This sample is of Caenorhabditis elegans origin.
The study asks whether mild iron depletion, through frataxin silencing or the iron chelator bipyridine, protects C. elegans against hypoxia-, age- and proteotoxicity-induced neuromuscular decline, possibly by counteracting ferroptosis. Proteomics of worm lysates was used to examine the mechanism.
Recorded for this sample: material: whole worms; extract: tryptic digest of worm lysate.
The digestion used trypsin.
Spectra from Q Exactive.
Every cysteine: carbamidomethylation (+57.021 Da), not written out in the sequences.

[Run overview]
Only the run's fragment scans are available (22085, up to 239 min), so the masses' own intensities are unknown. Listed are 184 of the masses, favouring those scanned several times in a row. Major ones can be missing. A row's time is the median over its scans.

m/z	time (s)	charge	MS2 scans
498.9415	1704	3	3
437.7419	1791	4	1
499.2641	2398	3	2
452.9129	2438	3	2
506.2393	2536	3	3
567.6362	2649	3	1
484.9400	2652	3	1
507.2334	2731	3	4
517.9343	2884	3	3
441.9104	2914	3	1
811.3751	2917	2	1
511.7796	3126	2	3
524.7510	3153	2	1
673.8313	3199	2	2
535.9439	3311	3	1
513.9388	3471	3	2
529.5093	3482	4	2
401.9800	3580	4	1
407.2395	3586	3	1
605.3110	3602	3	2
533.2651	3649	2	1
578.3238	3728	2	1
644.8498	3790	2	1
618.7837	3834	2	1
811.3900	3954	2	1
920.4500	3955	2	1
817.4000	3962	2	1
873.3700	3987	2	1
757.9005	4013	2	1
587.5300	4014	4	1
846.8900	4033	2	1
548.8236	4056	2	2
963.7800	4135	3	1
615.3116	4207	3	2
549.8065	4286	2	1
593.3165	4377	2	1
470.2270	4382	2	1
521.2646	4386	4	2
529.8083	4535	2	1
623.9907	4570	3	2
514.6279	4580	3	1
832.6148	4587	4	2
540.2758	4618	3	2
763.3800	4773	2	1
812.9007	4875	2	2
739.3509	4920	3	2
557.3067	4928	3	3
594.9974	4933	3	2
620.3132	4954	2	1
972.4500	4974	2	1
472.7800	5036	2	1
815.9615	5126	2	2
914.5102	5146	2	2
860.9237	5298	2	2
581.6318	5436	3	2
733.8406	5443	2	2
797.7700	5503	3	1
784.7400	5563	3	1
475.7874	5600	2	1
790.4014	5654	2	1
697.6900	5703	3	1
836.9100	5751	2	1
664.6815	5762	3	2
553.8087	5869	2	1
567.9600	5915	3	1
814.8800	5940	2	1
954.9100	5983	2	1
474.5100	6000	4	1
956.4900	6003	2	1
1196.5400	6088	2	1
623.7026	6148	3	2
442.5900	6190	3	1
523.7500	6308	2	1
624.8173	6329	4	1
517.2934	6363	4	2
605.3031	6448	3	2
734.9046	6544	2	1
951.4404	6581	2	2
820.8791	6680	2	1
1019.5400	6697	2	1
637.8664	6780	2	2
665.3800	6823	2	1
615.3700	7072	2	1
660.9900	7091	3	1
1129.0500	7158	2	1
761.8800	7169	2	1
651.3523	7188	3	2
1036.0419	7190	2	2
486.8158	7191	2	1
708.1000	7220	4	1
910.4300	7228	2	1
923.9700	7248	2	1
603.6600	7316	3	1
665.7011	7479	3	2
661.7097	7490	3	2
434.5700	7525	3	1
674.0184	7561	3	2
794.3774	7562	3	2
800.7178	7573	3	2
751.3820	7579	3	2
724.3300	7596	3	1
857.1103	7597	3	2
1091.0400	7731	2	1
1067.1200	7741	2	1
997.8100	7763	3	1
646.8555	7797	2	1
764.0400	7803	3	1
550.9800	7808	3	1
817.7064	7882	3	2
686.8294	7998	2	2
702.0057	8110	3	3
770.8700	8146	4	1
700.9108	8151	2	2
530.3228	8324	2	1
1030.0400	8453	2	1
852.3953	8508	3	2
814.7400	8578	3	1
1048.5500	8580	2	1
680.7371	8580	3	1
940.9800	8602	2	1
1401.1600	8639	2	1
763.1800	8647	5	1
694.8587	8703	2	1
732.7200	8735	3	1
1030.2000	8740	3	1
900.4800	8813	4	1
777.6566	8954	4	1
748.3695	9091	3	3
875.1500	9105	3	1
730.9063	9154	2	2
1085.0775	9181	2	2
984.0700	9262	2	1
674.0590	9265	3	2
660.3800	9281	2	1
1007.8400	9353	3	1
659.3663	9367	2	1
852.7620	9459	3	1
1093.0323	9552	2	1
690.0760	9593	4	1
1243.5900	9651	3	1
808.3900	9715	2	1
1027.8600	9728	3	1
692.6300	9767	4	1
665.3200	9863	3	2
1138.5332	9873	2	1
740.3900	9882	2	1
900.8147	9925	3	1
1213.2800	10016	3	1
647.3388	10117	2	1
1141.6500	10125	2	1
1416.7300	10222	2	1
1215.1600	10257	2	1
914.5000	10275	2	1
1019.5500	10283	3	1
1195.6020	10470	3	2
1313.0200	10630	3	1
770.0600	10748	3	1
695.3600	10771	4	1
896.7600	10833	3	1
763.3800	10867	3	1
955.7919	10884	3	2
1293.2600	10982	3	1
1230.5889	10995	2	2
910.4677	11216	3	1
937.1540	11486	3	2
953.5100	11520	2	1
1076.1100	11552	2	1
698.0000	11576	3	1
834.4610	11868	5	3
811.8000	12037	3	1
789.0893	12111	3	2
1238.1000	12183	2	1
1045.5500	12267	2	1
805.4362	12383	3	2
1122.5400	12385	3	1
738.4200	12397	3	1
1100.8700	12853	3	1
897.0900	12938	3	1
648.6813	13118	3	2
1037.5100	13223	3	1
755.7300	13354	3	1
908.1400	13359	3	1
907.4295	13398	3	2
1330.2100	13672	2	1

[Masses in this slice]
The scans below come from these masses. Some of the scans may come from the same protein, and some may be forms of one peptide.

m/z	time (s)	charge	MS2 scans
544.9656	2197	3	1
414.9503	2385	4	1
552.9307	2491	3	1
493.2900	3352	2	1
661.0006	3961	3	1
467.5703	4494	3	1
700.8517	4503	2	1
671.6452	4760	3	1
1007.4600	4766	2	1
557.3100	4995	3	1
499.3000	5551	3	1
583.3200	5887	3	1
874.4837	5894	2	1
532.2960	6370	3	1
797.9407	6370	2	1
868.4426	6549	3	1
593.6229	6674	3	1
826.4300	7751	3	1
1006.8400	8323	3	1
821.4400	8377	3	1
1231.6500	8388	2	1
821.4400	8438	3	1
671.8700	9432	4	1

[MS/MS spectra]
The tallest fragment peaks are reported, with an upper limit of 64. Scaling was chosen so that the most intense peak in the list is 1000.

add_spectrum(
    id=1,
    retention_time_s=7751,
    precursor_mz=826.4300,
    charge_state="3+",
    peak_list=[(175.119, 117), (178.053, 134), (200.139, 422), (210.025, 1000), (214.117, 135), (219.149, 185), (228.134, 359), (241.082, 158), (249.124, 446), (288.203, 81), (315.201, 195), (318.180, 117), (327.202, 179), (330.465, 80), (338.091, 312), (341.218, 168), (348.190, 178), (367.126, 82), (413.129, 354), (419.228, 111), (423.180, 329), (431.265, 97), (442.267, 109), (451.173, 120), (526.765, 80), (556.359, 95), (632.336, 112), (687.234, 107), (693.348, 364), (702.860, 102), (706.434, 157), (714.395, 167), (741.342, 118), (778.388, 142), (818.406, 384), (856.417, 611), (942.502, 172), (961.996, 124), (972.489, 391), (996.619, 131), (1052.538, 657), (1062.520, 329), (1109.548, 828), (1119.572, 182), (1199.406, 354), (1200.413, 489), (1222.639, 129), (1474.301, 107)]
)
Possible identities:
  NLITLKLEAPQQM[+15.9949]YWNTELR - probable
What each peak is:
y1	175.119
a2	200.139
b2	228.134
y2	288.203
b3	341.218
b4	442.267
y5	632.336
y11^2+	741.342

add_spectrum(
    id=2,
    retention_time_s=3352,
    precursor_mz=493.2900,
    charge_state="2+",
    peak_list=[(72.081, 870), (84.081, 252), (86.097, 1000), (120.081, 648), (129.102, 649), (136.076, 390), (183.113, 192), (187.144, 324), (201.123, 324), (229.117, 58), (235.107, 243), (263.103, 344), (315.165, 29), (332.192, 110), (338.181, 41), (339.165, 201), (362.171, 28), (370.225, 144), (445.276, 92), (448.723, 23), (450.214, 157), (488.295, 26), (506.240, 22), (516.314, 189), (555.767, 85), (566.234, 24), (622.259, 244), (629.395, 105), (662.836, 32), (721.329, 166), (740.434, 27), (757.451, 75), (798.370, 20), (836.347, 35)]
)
Possible identities:
  EVQLALNAK - secure
What each peak is:
V immonium	72.081
K-17 immonium	84.081
L/I immonium	86.097
y1-18	129.102
a2	201.123
b2	229.117
y3-17	315.165
y3	332.192
b3-18	339.165
y4	445.276
y5	516.314
y6	629.395
y7-17	740.434
y7	757.451

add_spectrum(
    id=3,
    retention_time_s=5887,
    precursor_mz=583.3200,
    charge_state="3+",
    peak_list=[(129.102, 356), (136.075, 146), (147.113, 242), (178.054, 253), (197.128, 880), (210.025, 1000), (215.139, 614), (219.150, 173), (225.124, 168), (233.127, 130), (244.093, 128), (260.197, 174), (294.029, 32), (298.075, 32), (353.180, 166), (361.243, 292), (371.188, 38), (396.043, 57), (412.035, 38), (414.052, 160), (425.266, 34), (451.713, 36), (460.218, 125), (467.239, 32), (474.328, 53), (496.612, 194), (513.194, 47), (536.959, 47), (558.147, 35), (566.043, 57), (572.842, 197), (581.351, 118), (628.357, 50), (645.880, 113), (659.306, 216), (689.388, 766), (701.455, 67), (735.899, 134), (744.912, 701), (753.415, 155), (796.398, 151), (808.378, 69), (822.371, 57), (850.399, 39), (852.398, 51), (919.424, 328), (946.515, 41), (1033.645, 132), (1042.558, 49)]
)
Possible identities:
  EIQSEQGFKNLITLK - probable
What each peak is:
y1-18	129.102
y1	147.113
a2	215.139
b2-18	225.124
y2	260.197
b3-18	353.180
y3	361.243
b3	371.188
y4	474.328
y10-17^2+	572.842
y10^2+	581.351
y11^2+	645.880
y12^2+	689.388
y6	701.455
y13-17^2+	744.912
y13^2+	753.415
b8	919.424
y9	1033.645

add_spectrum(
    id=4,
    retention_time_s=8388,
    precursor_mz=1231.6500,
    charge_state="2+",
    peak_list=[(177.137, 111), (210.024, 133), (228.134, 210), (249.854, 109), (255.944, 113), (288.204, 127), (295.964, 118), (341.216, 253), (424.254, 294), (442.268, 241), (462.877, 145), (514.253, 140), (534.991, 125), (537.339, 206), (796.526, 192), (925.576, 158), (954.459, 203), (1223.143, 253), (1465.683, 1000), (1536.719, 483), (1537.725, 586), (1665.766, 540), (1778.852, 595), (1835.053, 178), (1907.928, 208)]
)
Possible identities:
  NLITLKLEAPQQMYWNTELR as its M+1 isotope - probable
What each peak is:
b2	228.134
y2	288.204
b3	341.216
b4-18	424.254
b4	442.268
b5-18	537.339
b7	796.526
b8	925.576
y11	1465.683
y12	1536.719
y12 M+1	1537.725
y13	1665.766
y14	1778.852

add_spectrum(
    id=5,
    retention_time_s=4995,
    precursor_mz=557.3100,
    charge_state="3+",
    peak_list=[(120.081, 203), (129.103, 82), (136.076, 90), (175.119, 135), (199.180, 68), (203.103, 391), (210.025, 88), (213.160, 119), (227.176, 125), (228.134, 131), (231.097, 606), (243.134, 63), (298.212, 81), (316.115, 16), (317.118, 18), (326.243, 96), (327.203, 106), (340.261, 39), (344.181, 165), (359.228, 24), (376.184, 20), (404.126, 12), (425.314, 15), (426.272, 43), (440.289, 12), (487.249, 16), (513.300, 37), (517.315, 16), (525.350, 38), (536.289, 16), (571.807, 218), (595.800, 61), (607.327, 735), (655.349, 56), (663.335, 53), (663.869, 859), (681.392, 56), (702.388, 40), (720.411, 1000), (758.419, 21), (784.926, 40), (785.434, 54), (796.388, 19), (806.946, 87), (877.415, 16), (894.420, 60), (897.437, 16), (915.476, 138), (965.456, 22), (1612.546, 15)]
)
Possible identities:
  TELLAARPQMPSSLR - secure
What each peak is:
y1	175.119
internal LL-28	199.180
a2	203.103
internal LL	227.176
b2	231.097
internal EL	243.134
internal LLA	298.212
b3	344.181
y9^2+	536.289
y10^2+	571.807
y11^2+	607.327
y12^2+	663.869
y13^2+	720.411
y14^2+	784.926
y14^2+ M+1	785.434
y8	915.476

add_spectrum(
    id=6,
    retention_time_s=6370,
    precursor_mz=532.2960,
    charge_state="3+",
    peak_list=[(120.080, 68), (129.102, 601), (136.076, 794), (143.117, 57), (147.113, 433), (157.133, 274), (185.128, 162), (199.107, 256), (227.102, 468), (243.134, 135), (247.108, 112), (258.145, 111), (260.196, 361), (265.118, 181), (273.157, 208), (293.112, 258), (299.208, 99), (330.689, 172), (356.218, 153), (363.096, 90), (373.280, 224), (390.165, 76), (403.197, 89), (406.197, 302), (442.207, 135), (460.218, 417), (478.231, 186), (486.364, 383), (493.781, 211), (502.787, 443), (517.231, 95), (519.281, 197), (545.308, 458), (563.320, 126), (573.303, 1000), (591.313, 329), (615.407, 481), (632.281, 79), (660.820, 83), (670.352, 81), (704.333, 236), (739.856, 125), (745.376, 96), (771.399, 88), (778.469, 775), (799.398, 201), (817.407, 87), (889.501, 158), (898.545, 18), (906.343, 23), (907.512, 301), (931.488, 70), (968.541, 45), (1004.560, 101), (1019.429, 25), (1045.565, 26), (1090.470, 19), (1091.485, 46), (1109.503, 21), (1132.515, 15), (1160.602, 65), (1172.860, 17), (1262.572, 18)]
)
Possible identities:
  EYKGIPEYELLIK - secure
What each peak is:
y1-18	129.102
Y immonium	136.076
y1	147.113
internal PE-28	199.107
internal PE	227.102
internal EL	243.134
y2	260.196
a2	265.118
b2	293.112
internal KGI	299.208
internal ELL	356.218
y3	373.280
internal PEY	390.165
b3-18	403.197
internal YEL	406.197
b4-18	460.218
b4	478.231
y4	486.364
y8-18^2+	493.781
y8^2+	502.787
internal YELL	519.281
a5	563.320
b5-18	573.303
b5	591.313
y5	615.407
b6-18	670.352
internal PEYELL	745.376
y6	778.469
b7-18	799.398
b7	817.407
y7-18	889.501
y7	907.512
y8	1004.560
b9	1109.503

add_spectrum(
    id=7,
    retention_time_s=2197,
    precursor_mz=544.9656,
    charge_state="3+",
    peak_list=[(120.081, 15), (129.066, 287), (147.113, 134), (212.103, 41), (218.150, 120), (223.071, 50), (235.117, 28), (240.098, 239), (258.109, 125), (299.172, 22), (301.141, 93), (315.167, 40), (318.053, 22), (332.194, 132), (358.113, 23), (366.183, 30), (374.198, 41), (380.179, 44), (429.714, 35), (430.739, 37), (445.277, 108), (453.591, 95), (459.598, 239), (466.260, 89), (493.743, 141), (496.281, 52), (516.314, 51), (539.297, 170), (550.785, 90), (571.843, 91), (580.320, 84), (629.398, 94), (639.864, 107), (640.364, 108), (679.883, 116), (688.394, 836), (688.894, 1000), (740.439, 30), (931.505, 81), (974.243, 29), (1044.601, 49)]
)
Relative to scan 2, the neutral mass is about 647.31 Da heavier. Recurring here: scan 2's y3, y4, y5 and y6.
Possible identities:
  EQPHREVQLALNAK - secure
What each peak is:
y1	147.113
y2	218.150
internal PH	235.117
b2-18	240.098
b2	258.109
internal ALN	299.172
y3-17	315.167
y3	332.194
b6-18^2+	380.179
b7-18^2+	429.714
y4	445.277
b8-18^2+	493.743
y5	516.314
y6	629.398
y11^2+	639.864
y11^2+ M+1	640.364
y12-17^2+	679.883
y12^2+	688.394
y12^2+ M+1	688.894

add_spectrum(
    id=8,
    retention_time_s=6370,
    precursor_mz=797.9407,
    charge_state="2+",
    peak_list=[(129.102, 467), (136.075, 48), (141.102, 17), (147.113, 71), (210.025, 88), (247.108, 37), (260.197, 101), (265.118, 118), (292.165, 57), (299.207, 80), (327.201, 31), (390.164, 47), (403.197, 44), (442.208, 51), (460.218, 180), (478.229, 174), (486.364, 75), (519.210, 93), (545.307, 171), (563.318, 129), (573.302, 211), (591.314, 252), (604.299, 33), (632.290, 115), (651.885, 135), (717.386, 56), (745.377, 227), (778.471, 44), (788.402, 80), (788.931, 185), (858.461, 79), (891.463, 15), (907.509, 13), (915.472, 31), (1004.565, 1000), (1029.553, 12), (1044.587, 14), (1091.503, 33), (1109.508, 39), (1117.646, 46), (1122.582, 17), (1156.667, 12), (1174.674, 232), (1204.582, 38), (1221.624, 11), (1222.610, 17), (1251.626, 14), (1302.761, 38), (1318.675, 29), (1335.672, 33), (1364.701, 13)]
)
Same neutral mass as scan 6, at another charge and at about the same time. Recurring here: that scan's b5, b9, y1, y2, y4, y6, y7 and y8.
Possible identities:
  EYKGIPEYELLIK - secure
What each peak is:
y1-18	129.102
Y immonium	136.075
y1	147.113
y2	260.197
a2	265.118
internal YK	292.165
internal KGI	299.207
internal PEY	390.164
b3-18	403.197
b4-18	460.218
b4	478.229
y4	486.364
internal PEYE	519.210
a5	563.318
b5-18	573.302
b5	591.314
internal PEYEL	632.290
y11^2+	651.885
internal PEYELL	745.377
y6	778.471
p-18^2+	788.931
y7	907.509
y8	1004.565
b9-18	1091.503
b9	1109.508
y9	1117.646
y10-18	1156.667
y10	1174.674
b10-18	1204.582
b10	1222.610
y11	1302.761
b11	1335.672

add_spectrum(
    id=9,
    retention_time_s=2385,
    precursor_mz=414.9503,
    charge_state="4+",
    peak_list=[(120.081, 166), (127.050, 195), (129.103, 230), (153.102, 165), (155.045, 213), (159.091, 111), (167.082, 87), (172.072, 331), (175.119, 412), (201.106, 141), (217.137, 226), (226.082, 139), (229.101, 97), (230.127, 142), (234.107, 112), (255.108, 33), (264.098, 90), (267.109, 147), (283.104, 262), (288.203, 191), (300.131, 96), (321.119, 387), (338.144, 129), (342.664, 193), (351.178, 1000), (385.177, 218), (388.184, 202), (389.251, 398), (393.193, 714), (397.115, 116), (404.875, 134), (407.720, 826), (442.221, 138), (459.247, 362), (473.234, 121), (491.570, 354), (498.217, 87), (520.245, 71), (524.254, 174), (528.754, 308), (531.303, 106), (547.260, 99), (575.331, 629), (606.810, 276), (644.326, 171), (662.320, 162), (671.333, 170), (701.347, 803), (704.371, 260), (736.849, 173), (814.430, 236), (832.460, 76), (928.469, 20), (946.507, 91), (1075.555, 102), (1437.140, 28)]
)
Possible identities:
  SPMEHENKEWTLR - secure
What each peak is:
W immonium	159.091
b2-18	167.082
y1	175.119
y2	288.203
y3	389.251
y12^4+	393.193
y9^3+	404.875
y11^3+	491.570
y4	575.331
y9^2+	606.810
y10-18^2+	662.320
y10^2+	671.333
y5	704.371
y11^2+	736.849
y6	832.460
y7	946.507
y8	1075.555
Another precursor seems to contribute: GNQMLGNAHFR (3+), giving b2 172.072, b3 300.131, y3 459.247, y5 644.326, y6 701.347, y7 814.430

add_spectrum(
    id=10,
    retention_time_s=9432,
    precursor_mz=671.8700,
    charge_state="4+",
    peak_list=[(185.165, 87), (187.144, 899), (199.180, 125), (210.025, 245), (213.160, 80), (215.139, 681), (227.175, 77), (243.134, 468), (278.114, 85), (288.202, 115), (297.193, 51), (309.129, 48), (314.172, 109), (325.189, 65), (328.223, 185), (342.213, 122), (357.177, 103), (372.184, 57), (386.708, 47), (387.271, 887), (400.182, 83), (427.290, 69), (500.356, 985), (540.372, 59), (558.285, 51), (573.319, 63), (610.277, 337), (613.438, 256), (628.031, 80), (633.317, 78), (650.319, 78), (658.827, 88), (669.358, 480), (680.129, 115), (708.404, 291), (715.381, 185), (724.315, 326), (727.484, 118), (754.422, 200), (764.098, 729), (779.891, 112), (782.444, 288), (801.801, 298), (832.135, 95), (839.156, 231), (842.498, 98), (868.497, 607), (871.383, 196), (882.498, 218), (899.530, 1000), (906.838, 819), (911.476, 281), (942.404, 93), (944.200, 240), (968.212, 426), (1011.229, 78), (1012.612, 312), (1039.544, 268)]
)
Possible identities:
  KVNPTELEQYNIEILGDNLIVIR as its M+1 isotope - secure
What each peak is:
internal IV-28	185.165
internal IL-28	199.180
internal IV	213.160
internal EL-28	215.139
internal IL	227.175
internal EL	243.134
internal YN	278.114
y2	288.202
b3-17	325.189
b3	342.213
internal NIE	357.177
y3	387.271
internal LGDN	400.182
y4	500.356
y5	613.438
b11-17^2+	650.319
b11^2+	658.827
b6	669.358
y6	727.484
b13^2+	779.891
b7	782.444
y7	842.498
y8-17	882.498
y8	899.530
b8	911.476
y9	1012.612
b9	1039.544

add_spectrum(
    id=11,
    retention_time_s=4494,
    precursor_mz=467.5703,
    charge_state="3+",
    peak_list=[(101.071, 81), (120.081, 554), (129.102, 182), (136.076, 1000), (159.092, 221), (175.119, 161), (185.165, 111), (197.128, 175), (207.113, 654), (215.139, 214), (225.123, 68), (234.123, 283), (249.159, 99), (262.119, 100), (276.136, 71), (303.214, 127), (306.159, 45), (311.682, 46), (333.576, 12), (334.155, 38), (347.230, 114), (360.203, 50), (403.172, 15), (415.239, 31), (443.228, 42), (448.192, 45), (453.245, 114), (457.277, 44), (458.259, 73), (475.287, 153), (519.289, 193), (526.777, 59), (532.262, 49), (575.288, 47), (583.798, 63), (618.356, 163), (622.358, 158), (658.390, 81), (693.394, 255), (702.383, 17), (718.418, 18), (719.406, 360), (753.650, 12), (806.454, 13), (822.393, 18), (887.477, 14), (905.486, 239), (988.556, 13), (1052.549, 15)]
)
Possible identities:
  AYNFWTVSEKR - secure
What each peak is:
F immonium	120.081
Y immonium	136.076
W immonium	159.092
y1	175.119
a2	207.113
internal NF-28	234.123
internal NF	262.119
y2	303.214
internal FW-28	306.159
internal FW	334.155
y6^2+	360.203
y7^2+	453.245
y4	519.289
y8^2+	526.777
y9-17^2+	575.288
y9^2+	583.798
y5	618.356
y6-17	702.383
y6	719.406
y7-18	887.477
y7	905.486
y8	1052.549

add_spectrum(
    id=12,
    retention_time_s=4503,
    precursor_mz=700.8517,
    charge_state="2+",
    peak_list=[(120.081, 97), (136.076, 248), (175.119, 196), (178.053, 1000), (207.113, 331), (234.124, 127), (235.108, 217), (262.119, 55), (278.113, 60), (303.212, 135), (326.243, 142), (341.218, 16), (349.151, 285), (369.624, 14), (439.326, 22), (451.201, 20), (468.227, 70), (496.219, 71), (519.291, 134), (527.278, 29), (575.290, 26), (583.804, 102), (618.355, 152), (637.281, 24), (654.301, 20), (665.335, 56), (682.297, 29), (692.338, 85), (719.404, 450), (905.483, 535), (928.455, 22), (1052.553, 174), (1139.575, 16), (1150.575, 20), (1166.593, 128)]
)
The same neutral mass as scan 11, at another charge and at about the same time. Recurring here: scan 11's y1, y2, y4, y5, y6, y7, y8 and y9^2+.
Possible identities:
  AYNFWTVSEKR - secure
What each peak is:
F immonium	120.081
Y immonium	136.076
y1	175.119
a2	207.113
internal NF-28	234.124
b2	235.108
internal NF	262.119
internal YN	278.113
y2	303.212
b3	349.151
a4	468.227
b4	496.219
y4	519.291
y9-17^2+	575.290
y9^2+	583.804
y5	618.355
a5	654.301
y10^2+	665.335
b5	682.297
p-17^2+	692.338
y6	719.404
y7	905.483
y8	1052.553
y9	1166.593

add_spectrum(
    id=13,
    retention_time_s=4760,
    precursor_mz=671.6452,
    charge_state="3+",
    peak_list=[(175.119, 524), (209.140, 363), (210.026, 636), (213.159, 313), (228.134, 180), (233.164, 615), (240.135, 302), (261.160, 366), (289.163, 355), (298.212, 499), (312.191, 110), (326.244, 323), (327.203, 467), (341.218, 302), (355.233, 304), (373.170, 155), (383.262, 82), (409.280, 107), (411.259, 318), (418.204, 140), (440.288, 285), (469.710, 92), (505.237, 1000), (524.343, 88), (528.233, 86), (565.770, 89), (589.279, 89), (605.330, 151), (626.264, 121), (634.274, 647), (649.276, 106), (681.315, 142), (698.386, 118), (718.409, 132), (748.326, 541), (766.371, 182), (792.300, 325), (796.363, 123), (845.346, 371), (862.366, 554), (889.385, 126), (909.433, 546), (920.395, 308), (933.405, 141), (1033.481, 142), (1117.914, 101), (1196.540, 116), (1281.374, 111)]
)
Possible identities:
  IFEKEFDLENNESENR - secure
What each peak is:
y1	175.119
a2	233.164
b2	261.160
y2	289.163
y3	418.204
y4	505.237
y5	634.274
b11-18^2+	681.315
y6	748.326
y7-17	845.346
y7	862.366
b7	909.433

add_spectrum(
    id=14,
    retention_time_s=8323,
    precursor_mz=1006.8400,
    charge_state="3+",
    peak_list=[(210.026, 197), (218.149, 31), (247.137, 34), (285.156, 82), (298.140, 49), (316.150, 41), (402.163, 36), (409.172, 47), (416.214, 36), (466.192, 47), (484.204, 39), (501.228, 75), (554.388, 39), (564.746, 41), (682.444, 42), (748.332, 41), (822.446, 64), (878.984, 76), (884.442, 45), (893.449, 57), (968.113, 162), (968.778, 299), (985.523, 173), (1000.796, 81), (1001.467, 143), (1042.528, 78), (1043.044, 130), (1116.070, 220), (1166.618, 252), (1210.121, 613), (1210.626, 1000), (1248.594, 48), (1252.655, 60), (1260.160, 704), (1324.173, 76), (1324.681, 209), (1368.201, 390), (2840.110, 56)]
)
Possible identities:
  VGQSEVSTFDNVIYRAPLTTCYSLVAK - probable
What each peak is:
y2	218.149
b3	285.156
internal SEV-18	298.140
internal SEV	316.150
internal GQSE	402.163
b5-17	484.204
b5	501.228
y9	1042.528
y19^2+	1116.070
y20^2+	1166.618
y21^2+	1210.121
y21^2+ M+1	1210.626
y11	1252.655
y23^2+	1324.173
y23^2+ M+1	1324.681

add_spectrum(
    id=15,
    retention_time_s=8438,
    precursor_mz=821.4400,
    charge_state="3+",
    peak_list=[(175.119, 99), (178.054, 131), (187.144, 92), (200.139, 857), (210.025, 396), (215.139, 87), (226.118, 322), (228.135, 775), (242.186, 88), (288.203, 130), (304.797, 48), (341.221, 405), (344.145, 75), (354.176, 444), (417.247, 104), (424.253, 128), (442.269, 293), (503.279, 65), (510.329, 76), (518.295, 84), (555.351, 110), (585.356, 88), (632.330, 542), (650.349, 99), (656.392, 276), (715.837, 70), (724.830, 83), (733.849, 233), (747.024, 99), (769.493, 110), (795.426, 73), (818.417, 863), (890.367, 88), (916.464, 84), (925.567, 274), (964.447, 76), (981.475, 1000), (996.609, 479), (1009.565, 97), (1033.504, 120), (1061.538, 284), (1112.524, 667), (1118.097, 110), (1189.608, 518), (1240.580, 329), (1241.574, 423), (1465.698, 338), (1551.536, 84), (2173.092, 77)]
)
Possible identities:
  NLITLKLEAPQQMYWNTELR as its M+1 isotope - uncertain
  NLITLKLEAPQ[+0.9840]QMYWNTELR - uncertain
  NLITLKLEAPQQ[+0.9840]MYWNTELR - outside chance
Either deamidation, or the instrument picked a heavier isotope.
What each peak is for the leading candidate:
y1	175.119
internal IT-28	187.144
a2	200.139
internal IT	215.139
internal PQ	226.118
b2	228.135
internal LK	242.186
y2	288.203
b3	341.221
internal PQQ	354.176
y3	417.247
b4-18	424.253
b4	442.269
y4	518.295
b5	555.351
y5	632.330
y11-17^2+	724.830
y6	818.417
b8	925.567
y7-17	964.447
y7	981.475
b9	996.609
y8	1112.524
y9	1240.580
y9 M+1	1241.574
y11	1465.698

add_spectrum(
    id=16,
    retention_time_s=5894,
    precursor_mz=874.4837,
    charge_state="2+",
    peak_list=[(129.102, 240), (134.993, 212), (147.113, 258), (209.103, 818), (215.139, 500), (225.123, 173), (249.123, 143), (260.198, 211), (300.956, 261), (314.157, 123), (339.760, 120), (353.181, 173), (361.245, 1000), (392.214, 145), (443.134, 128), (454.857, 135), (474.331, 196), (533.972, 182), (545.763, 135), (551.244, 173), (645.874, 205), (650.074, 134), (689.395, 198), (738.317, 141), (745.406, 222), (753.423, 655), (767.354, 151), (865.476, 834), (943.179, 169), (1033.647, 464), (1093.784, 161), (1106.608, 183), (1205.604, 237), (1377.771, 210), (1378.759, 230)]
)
Same neutral mass as scan 3, in a different charge state and at about the same time. Shared peaks include that scan's y1, y2, y3, y4, y9, y11^2+, y12^2+ and y13^2+.
Possible identities:
  EIQSEQGFKNLITLK - secure
What each peak is:
y1-18	129.102
y1	147.113
a2	215.139
b2-18	225.123
y2	260.198
b3-18	353.181
y3	361.245
y4	474.331
y11^2+	645.874
y12^2+	689.395
y13^2+	753.423
p-18^2+	865.476
y9	1033.647
y12	1377.771

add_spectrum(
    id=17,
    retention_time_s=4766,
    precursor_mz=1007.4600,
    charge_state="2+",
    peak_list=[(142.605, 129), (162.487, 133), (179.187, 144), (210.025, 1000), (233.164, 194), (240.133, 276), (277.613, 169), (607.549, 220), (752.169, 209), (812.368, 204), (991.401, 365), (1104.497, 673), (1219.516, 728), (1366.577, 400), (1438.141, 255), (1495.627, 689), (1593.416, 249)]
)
Possible identities:
  IFEKEFDLENNESENR as its M+1 isotope - probable
What each peak is:
a2	233.164
y13^2+	812.368
y8	991.401
y9	1104.497
y10	1219.516
y11	1366.577
y12	1495.627

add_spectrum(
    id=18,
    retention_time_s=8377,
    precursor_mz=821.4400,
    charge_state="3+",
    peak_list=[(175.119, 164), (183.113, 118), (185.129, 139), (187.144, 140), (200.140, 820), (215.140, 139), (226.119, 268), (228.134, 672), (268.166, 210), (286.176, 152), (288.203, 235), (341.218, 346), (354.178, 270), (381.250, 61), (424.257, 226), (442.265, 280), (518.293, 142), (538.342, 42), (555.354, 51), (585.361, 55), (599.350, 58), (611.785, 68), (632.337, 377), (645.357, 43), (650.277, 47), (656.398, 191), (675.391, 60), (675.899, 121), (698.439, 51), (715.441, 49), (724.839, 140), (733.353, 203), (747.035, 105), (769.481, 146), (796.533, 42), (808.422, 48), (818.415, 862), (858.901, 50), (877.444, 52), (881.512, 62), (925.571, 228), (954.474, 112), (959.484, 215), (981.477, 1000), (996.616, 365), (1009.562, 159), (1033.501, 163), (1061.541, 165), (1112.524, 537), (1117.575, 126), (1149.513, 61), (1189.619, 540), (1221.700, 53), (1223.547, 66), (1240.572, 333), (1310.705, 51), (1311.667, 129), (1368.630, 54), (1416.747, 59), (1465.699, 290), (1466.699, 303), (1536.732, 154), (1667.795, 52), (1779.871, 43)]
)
Possible identities:
  NLITLKLEAPQQMYWNTELR as its M+1 isotope - secure
What each peak is:
y1	175.119
internal IT-28	187.144
a2	200.140
internal IT	215.140
internal PQ	226.119
b2	228.134
y2	288.203
b3	341.218
internal PQQ	354.178
b4-18	424.257
b4	442.265
y4	518.293
b5	555.354
y9-18^2+	611.785
y5	632.337
b12^2+	675.391
b12^2+ M+1	675.899
y11-17^2+	724.839
y11^2+	733.353
b7	796.533
y6	818.415
b8	925.571
y7	981.477
b9	996.616
y8	1112.524
y18^2+	1117.575
b11	1221.700
y9-17	1223.547
y9	1240.572
y10	1368.630
y11	1465.699
y11 M+1	1466.699
y12	1536.732

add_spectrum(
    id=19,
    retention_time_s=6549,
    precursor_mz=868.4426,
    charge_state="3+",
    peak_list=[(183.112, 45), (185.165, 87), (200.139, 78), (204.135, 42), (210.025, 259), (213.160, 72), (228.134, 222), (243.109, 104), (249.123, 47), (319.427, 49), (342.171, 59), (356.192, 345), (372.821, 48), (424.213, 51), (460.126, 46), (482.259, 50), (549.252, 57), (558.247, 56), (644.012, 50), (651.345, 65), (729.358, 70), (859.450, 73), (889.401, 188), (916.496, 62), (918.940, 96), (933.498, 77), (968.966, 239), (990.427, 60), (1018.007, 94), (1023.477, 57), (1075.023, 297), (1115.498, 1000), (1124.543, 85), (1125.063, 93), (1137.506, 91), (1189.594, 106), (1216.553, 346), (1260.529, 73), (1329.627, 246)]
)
Possible identities:
  LNQVNVVSEYKLTPESEYTFSR - probable
What each peak is:
a2	200.139
b2	228.134
internal NQ	243.109
internal TF	249.123
b3	356.192
y9-18^2+	549.252
y9^2+	558.247
b6-17	651.345
y12^2+	729.358
y7	889.401
y15^2+	918.940
y17^2+	1018.007
y18^2+	1075.023
y9	1115.498
y19^2+	1124.543
y10	1216.553
y11	1329.627

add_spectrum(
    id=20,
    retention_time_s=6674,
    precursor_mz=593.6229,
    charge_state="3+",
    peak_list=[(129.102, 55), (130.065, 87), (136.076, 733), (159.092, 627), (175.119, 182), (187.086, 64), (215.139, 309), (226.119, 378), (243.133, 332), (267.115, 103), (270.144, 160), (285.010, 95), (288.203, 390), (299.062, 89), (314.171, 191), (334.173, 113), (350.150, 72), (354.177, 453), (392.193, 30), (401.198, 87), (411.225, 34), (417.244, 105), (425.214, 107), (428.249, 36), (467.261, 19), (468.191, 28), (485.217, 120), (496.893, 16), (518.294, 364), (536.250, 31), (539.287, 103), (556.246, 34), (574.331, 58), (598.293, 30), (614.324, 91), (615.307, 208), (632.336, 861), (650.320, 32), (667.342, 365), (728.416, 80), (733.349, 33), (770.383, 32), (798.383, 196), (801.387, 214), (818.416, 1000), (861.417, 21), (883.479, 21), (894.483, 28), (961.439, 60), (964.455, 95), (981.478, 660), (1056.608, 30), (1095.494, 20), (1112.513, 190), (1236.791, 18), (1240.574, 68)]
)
Relative to scan 1, the neutral mass is about 698.42 Da lighter. Recurring here: scan 1's y1, y2 and y5.
Possible identities:
  LEAPQQMYWNTELR - secure
What each peak is:
Y immonium	136.076
W immonium	159.092
y1	175.119
a2	215.139
internal PQ	226.119
b2	243.133
y2	288.203
b3	314.171
internal YW	350.150
internal PQQ	354.177
y6-17^2+	401.198
b4	411.225
y3	417.244
internal APQQ	425.214
internal PQQM	485.217
y4	518.294
b5	539.287
y5-18	614.324
y5-17	615.307
y5	632.336
b6-17	650.320
b6	667.342
y11^2+	733.349
a7	770.383
b7	798.383
y6-17	801.387
y6	818.416
b8	961.439
y7-17	964.455
y7	981.478
y8-17	1095.494
y8	1112.513
y9	1240.574

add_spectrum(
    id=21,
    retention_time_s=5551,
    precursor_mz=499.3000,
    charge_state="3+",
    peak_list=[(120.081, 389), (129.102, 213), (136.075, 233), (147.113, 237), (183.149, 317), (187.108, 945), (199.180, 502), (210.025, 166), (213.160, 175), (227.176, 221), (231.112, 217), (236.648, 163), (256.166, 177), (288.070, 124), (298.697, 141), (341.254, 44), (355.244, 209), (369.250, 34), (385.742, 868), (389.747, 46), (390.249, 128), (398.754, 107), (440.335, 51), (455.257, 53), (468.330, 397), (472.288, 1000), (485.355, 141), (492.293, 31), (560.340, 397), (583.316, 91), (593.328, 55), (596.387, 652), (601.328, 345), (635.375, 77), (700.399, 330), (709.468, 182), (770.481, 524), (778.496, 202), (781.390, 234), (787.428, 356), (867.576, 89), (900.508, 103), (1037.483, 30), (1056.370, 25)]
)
Possible identities:
  RVVLQLSVEPLSR - probable
What each peak is:
b2-17^2+	120.081
internal SV	187.108
internal VL	213.160
y4^2+	236.648
b5^2+	298.697
b3	355.244
b7-18^2+	389.747
b7^2+	398.754
a4	440.335
y4-17	455.257
b4	468.330
y4	472.288
y5-18	583.316
b5	596.387
y5	601.328
y6	700.399
b6	709.468
b7-18	778.496
y7	787.428
y8	900.508

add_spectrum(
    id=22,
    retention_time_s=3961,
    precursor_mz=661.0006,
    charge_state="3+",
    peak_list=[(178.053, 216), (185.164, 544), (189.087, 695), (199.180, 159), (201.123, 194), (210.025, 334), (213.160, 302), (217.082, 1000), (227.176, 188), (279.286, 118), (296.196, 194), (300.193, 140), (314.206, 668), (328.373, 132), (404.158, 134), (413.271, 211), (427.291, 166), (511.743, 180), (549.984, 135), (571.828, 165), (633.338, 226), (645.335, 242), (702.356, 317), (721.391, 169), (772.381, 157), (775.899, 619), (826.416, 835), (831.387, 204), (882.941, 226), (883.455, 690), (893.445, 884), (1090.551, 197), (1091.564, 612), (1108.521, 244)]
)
Possible identities:
  SEITFNAQLEQSTEQKK - probable
What each peak is:
a2	189.087
b2	217.082
y11^2+	645.335
y12^2+	702.356
y13^2+	775.899
y14^2+	826.416

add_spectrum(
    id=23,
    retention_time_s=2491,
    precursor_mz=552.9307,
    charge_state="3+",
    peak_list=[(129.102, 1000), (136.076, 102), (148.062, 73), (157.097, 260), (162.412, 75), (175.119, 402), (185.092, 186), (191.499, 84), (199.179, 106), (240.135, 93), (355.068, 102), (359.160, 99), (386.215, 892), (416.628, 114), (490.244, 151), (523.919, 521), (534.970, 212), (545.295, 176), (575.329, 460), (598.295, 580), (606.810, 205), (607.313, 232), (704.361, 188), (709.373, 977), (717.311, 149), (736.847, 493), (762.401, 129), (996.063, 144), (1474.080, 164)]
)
Same neutral mass as scan 9, in a different charge state, but 2 min later. Shared peaks include that scan's y1, y4, y5, y9^2+ and y11^2+.
Possible identities:
  SPMEHENKEWTLR - probable
What each peak is:
a2	157.097
y1	175.119
b2	185.092
y12^3+	523.919
y4	575.329
y9-17^2+	598.295
y9^2+	606.810
y9^2+ M+1	607.313
y5	704.361
y11^2+	736.847

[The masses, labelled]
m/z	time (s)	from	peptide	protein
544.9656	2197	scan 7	EQPHREVQLALNAK	vit-3 (or a close relative)
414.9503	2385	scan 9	SPMEHENKEWTLR	vit-3 (or a close relative)
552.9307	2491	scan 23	SPMEHENKEWTLR	vit-3 (or a close relative)
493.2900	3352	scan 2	EVQLALNAK	vit-3 (or a close relative)
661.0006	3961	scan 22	SEITFNAQLEQSTEQKK	vit-3 (or a close relative)
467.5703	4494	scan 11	AYNFWTVSEKR	vit-3 (or a close relative)
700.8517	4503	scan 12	AYNFWTVSEKR	vit-3 (or a close relative)
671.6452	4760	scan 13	IFEKEFDLENNESENR	vit-3 (or a close relative)
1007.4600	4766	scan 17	IFEKEFDLENNESENR as its M+1 isotope	vit-3 (or a close relative)
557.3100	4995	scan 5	TELLAARPQMPSSLR	vit-3 (or a close relative)
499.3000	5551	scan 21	RVVLQLSVEPLSR	vit-3 (or a close relative)
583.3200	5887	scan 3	EIQSEQGFKNLITLK	vit-3 (or a close relative)
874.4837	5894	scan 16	EIQSEQGFKNLITLK	vit-3 (or a close relative)
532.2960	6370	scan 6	EYKGIPEYELLIK	vit-3 (or a close relative)
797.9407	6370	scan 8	EYKGIPEYELLIK	vit-3 (or a close relative)
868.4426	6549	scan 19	LNQVNVVSEYKLTPESEYTFSR	vit-3 (or a close relative)
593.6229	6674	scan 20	LEAPQQMYWNTELR	vit-3 (or a close relative)
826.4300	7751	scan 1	NLITLKLEAPQQM[+15.9949]YWNTELR	vit-3 (or a close relative)
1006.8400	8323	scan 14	VGQSEVSTFDNVIYRAPLTTCYSLVAK	vit-3
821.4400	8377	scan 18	NLITLKLEAPQQMYWNTELR as its M+1 isotope	vit-3 (or a close relative)
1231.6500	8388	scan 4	NLITLKLEAPQQMYWNTELR as its M+1 isotope	vit-3 (or a close relative)
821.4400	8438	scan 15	NLITLKLEAPQQMYWNTELR as its M+1 isotope (uncertain)	vit-3 (or a close relative)
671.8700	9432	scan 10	KVNPTELEQYNIEILGDNLIVIR as its M+1 isotope	vit-3 (or a close relative)

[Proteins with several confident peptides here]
- Scans 1, 2, 3, 4, 5, 6, 7, 8, 9, 10, 11, 12, 13, 14, 15, 16, 17, 18, 19, 20, 21, 22 and 23: 15 peptides of Vitellogenin-3 (vit-3, Q9N4J2). These scans cover residues 1042-1057, 1067-1095, 1114-1141, 1145-1158, 1165-1181, 1189-1201, 1205-1226, 1233-1243, 1250-1262, 1310-1336 and 1386-1408 of its 1603 residues. 14 of the peptides could also come from a close relative.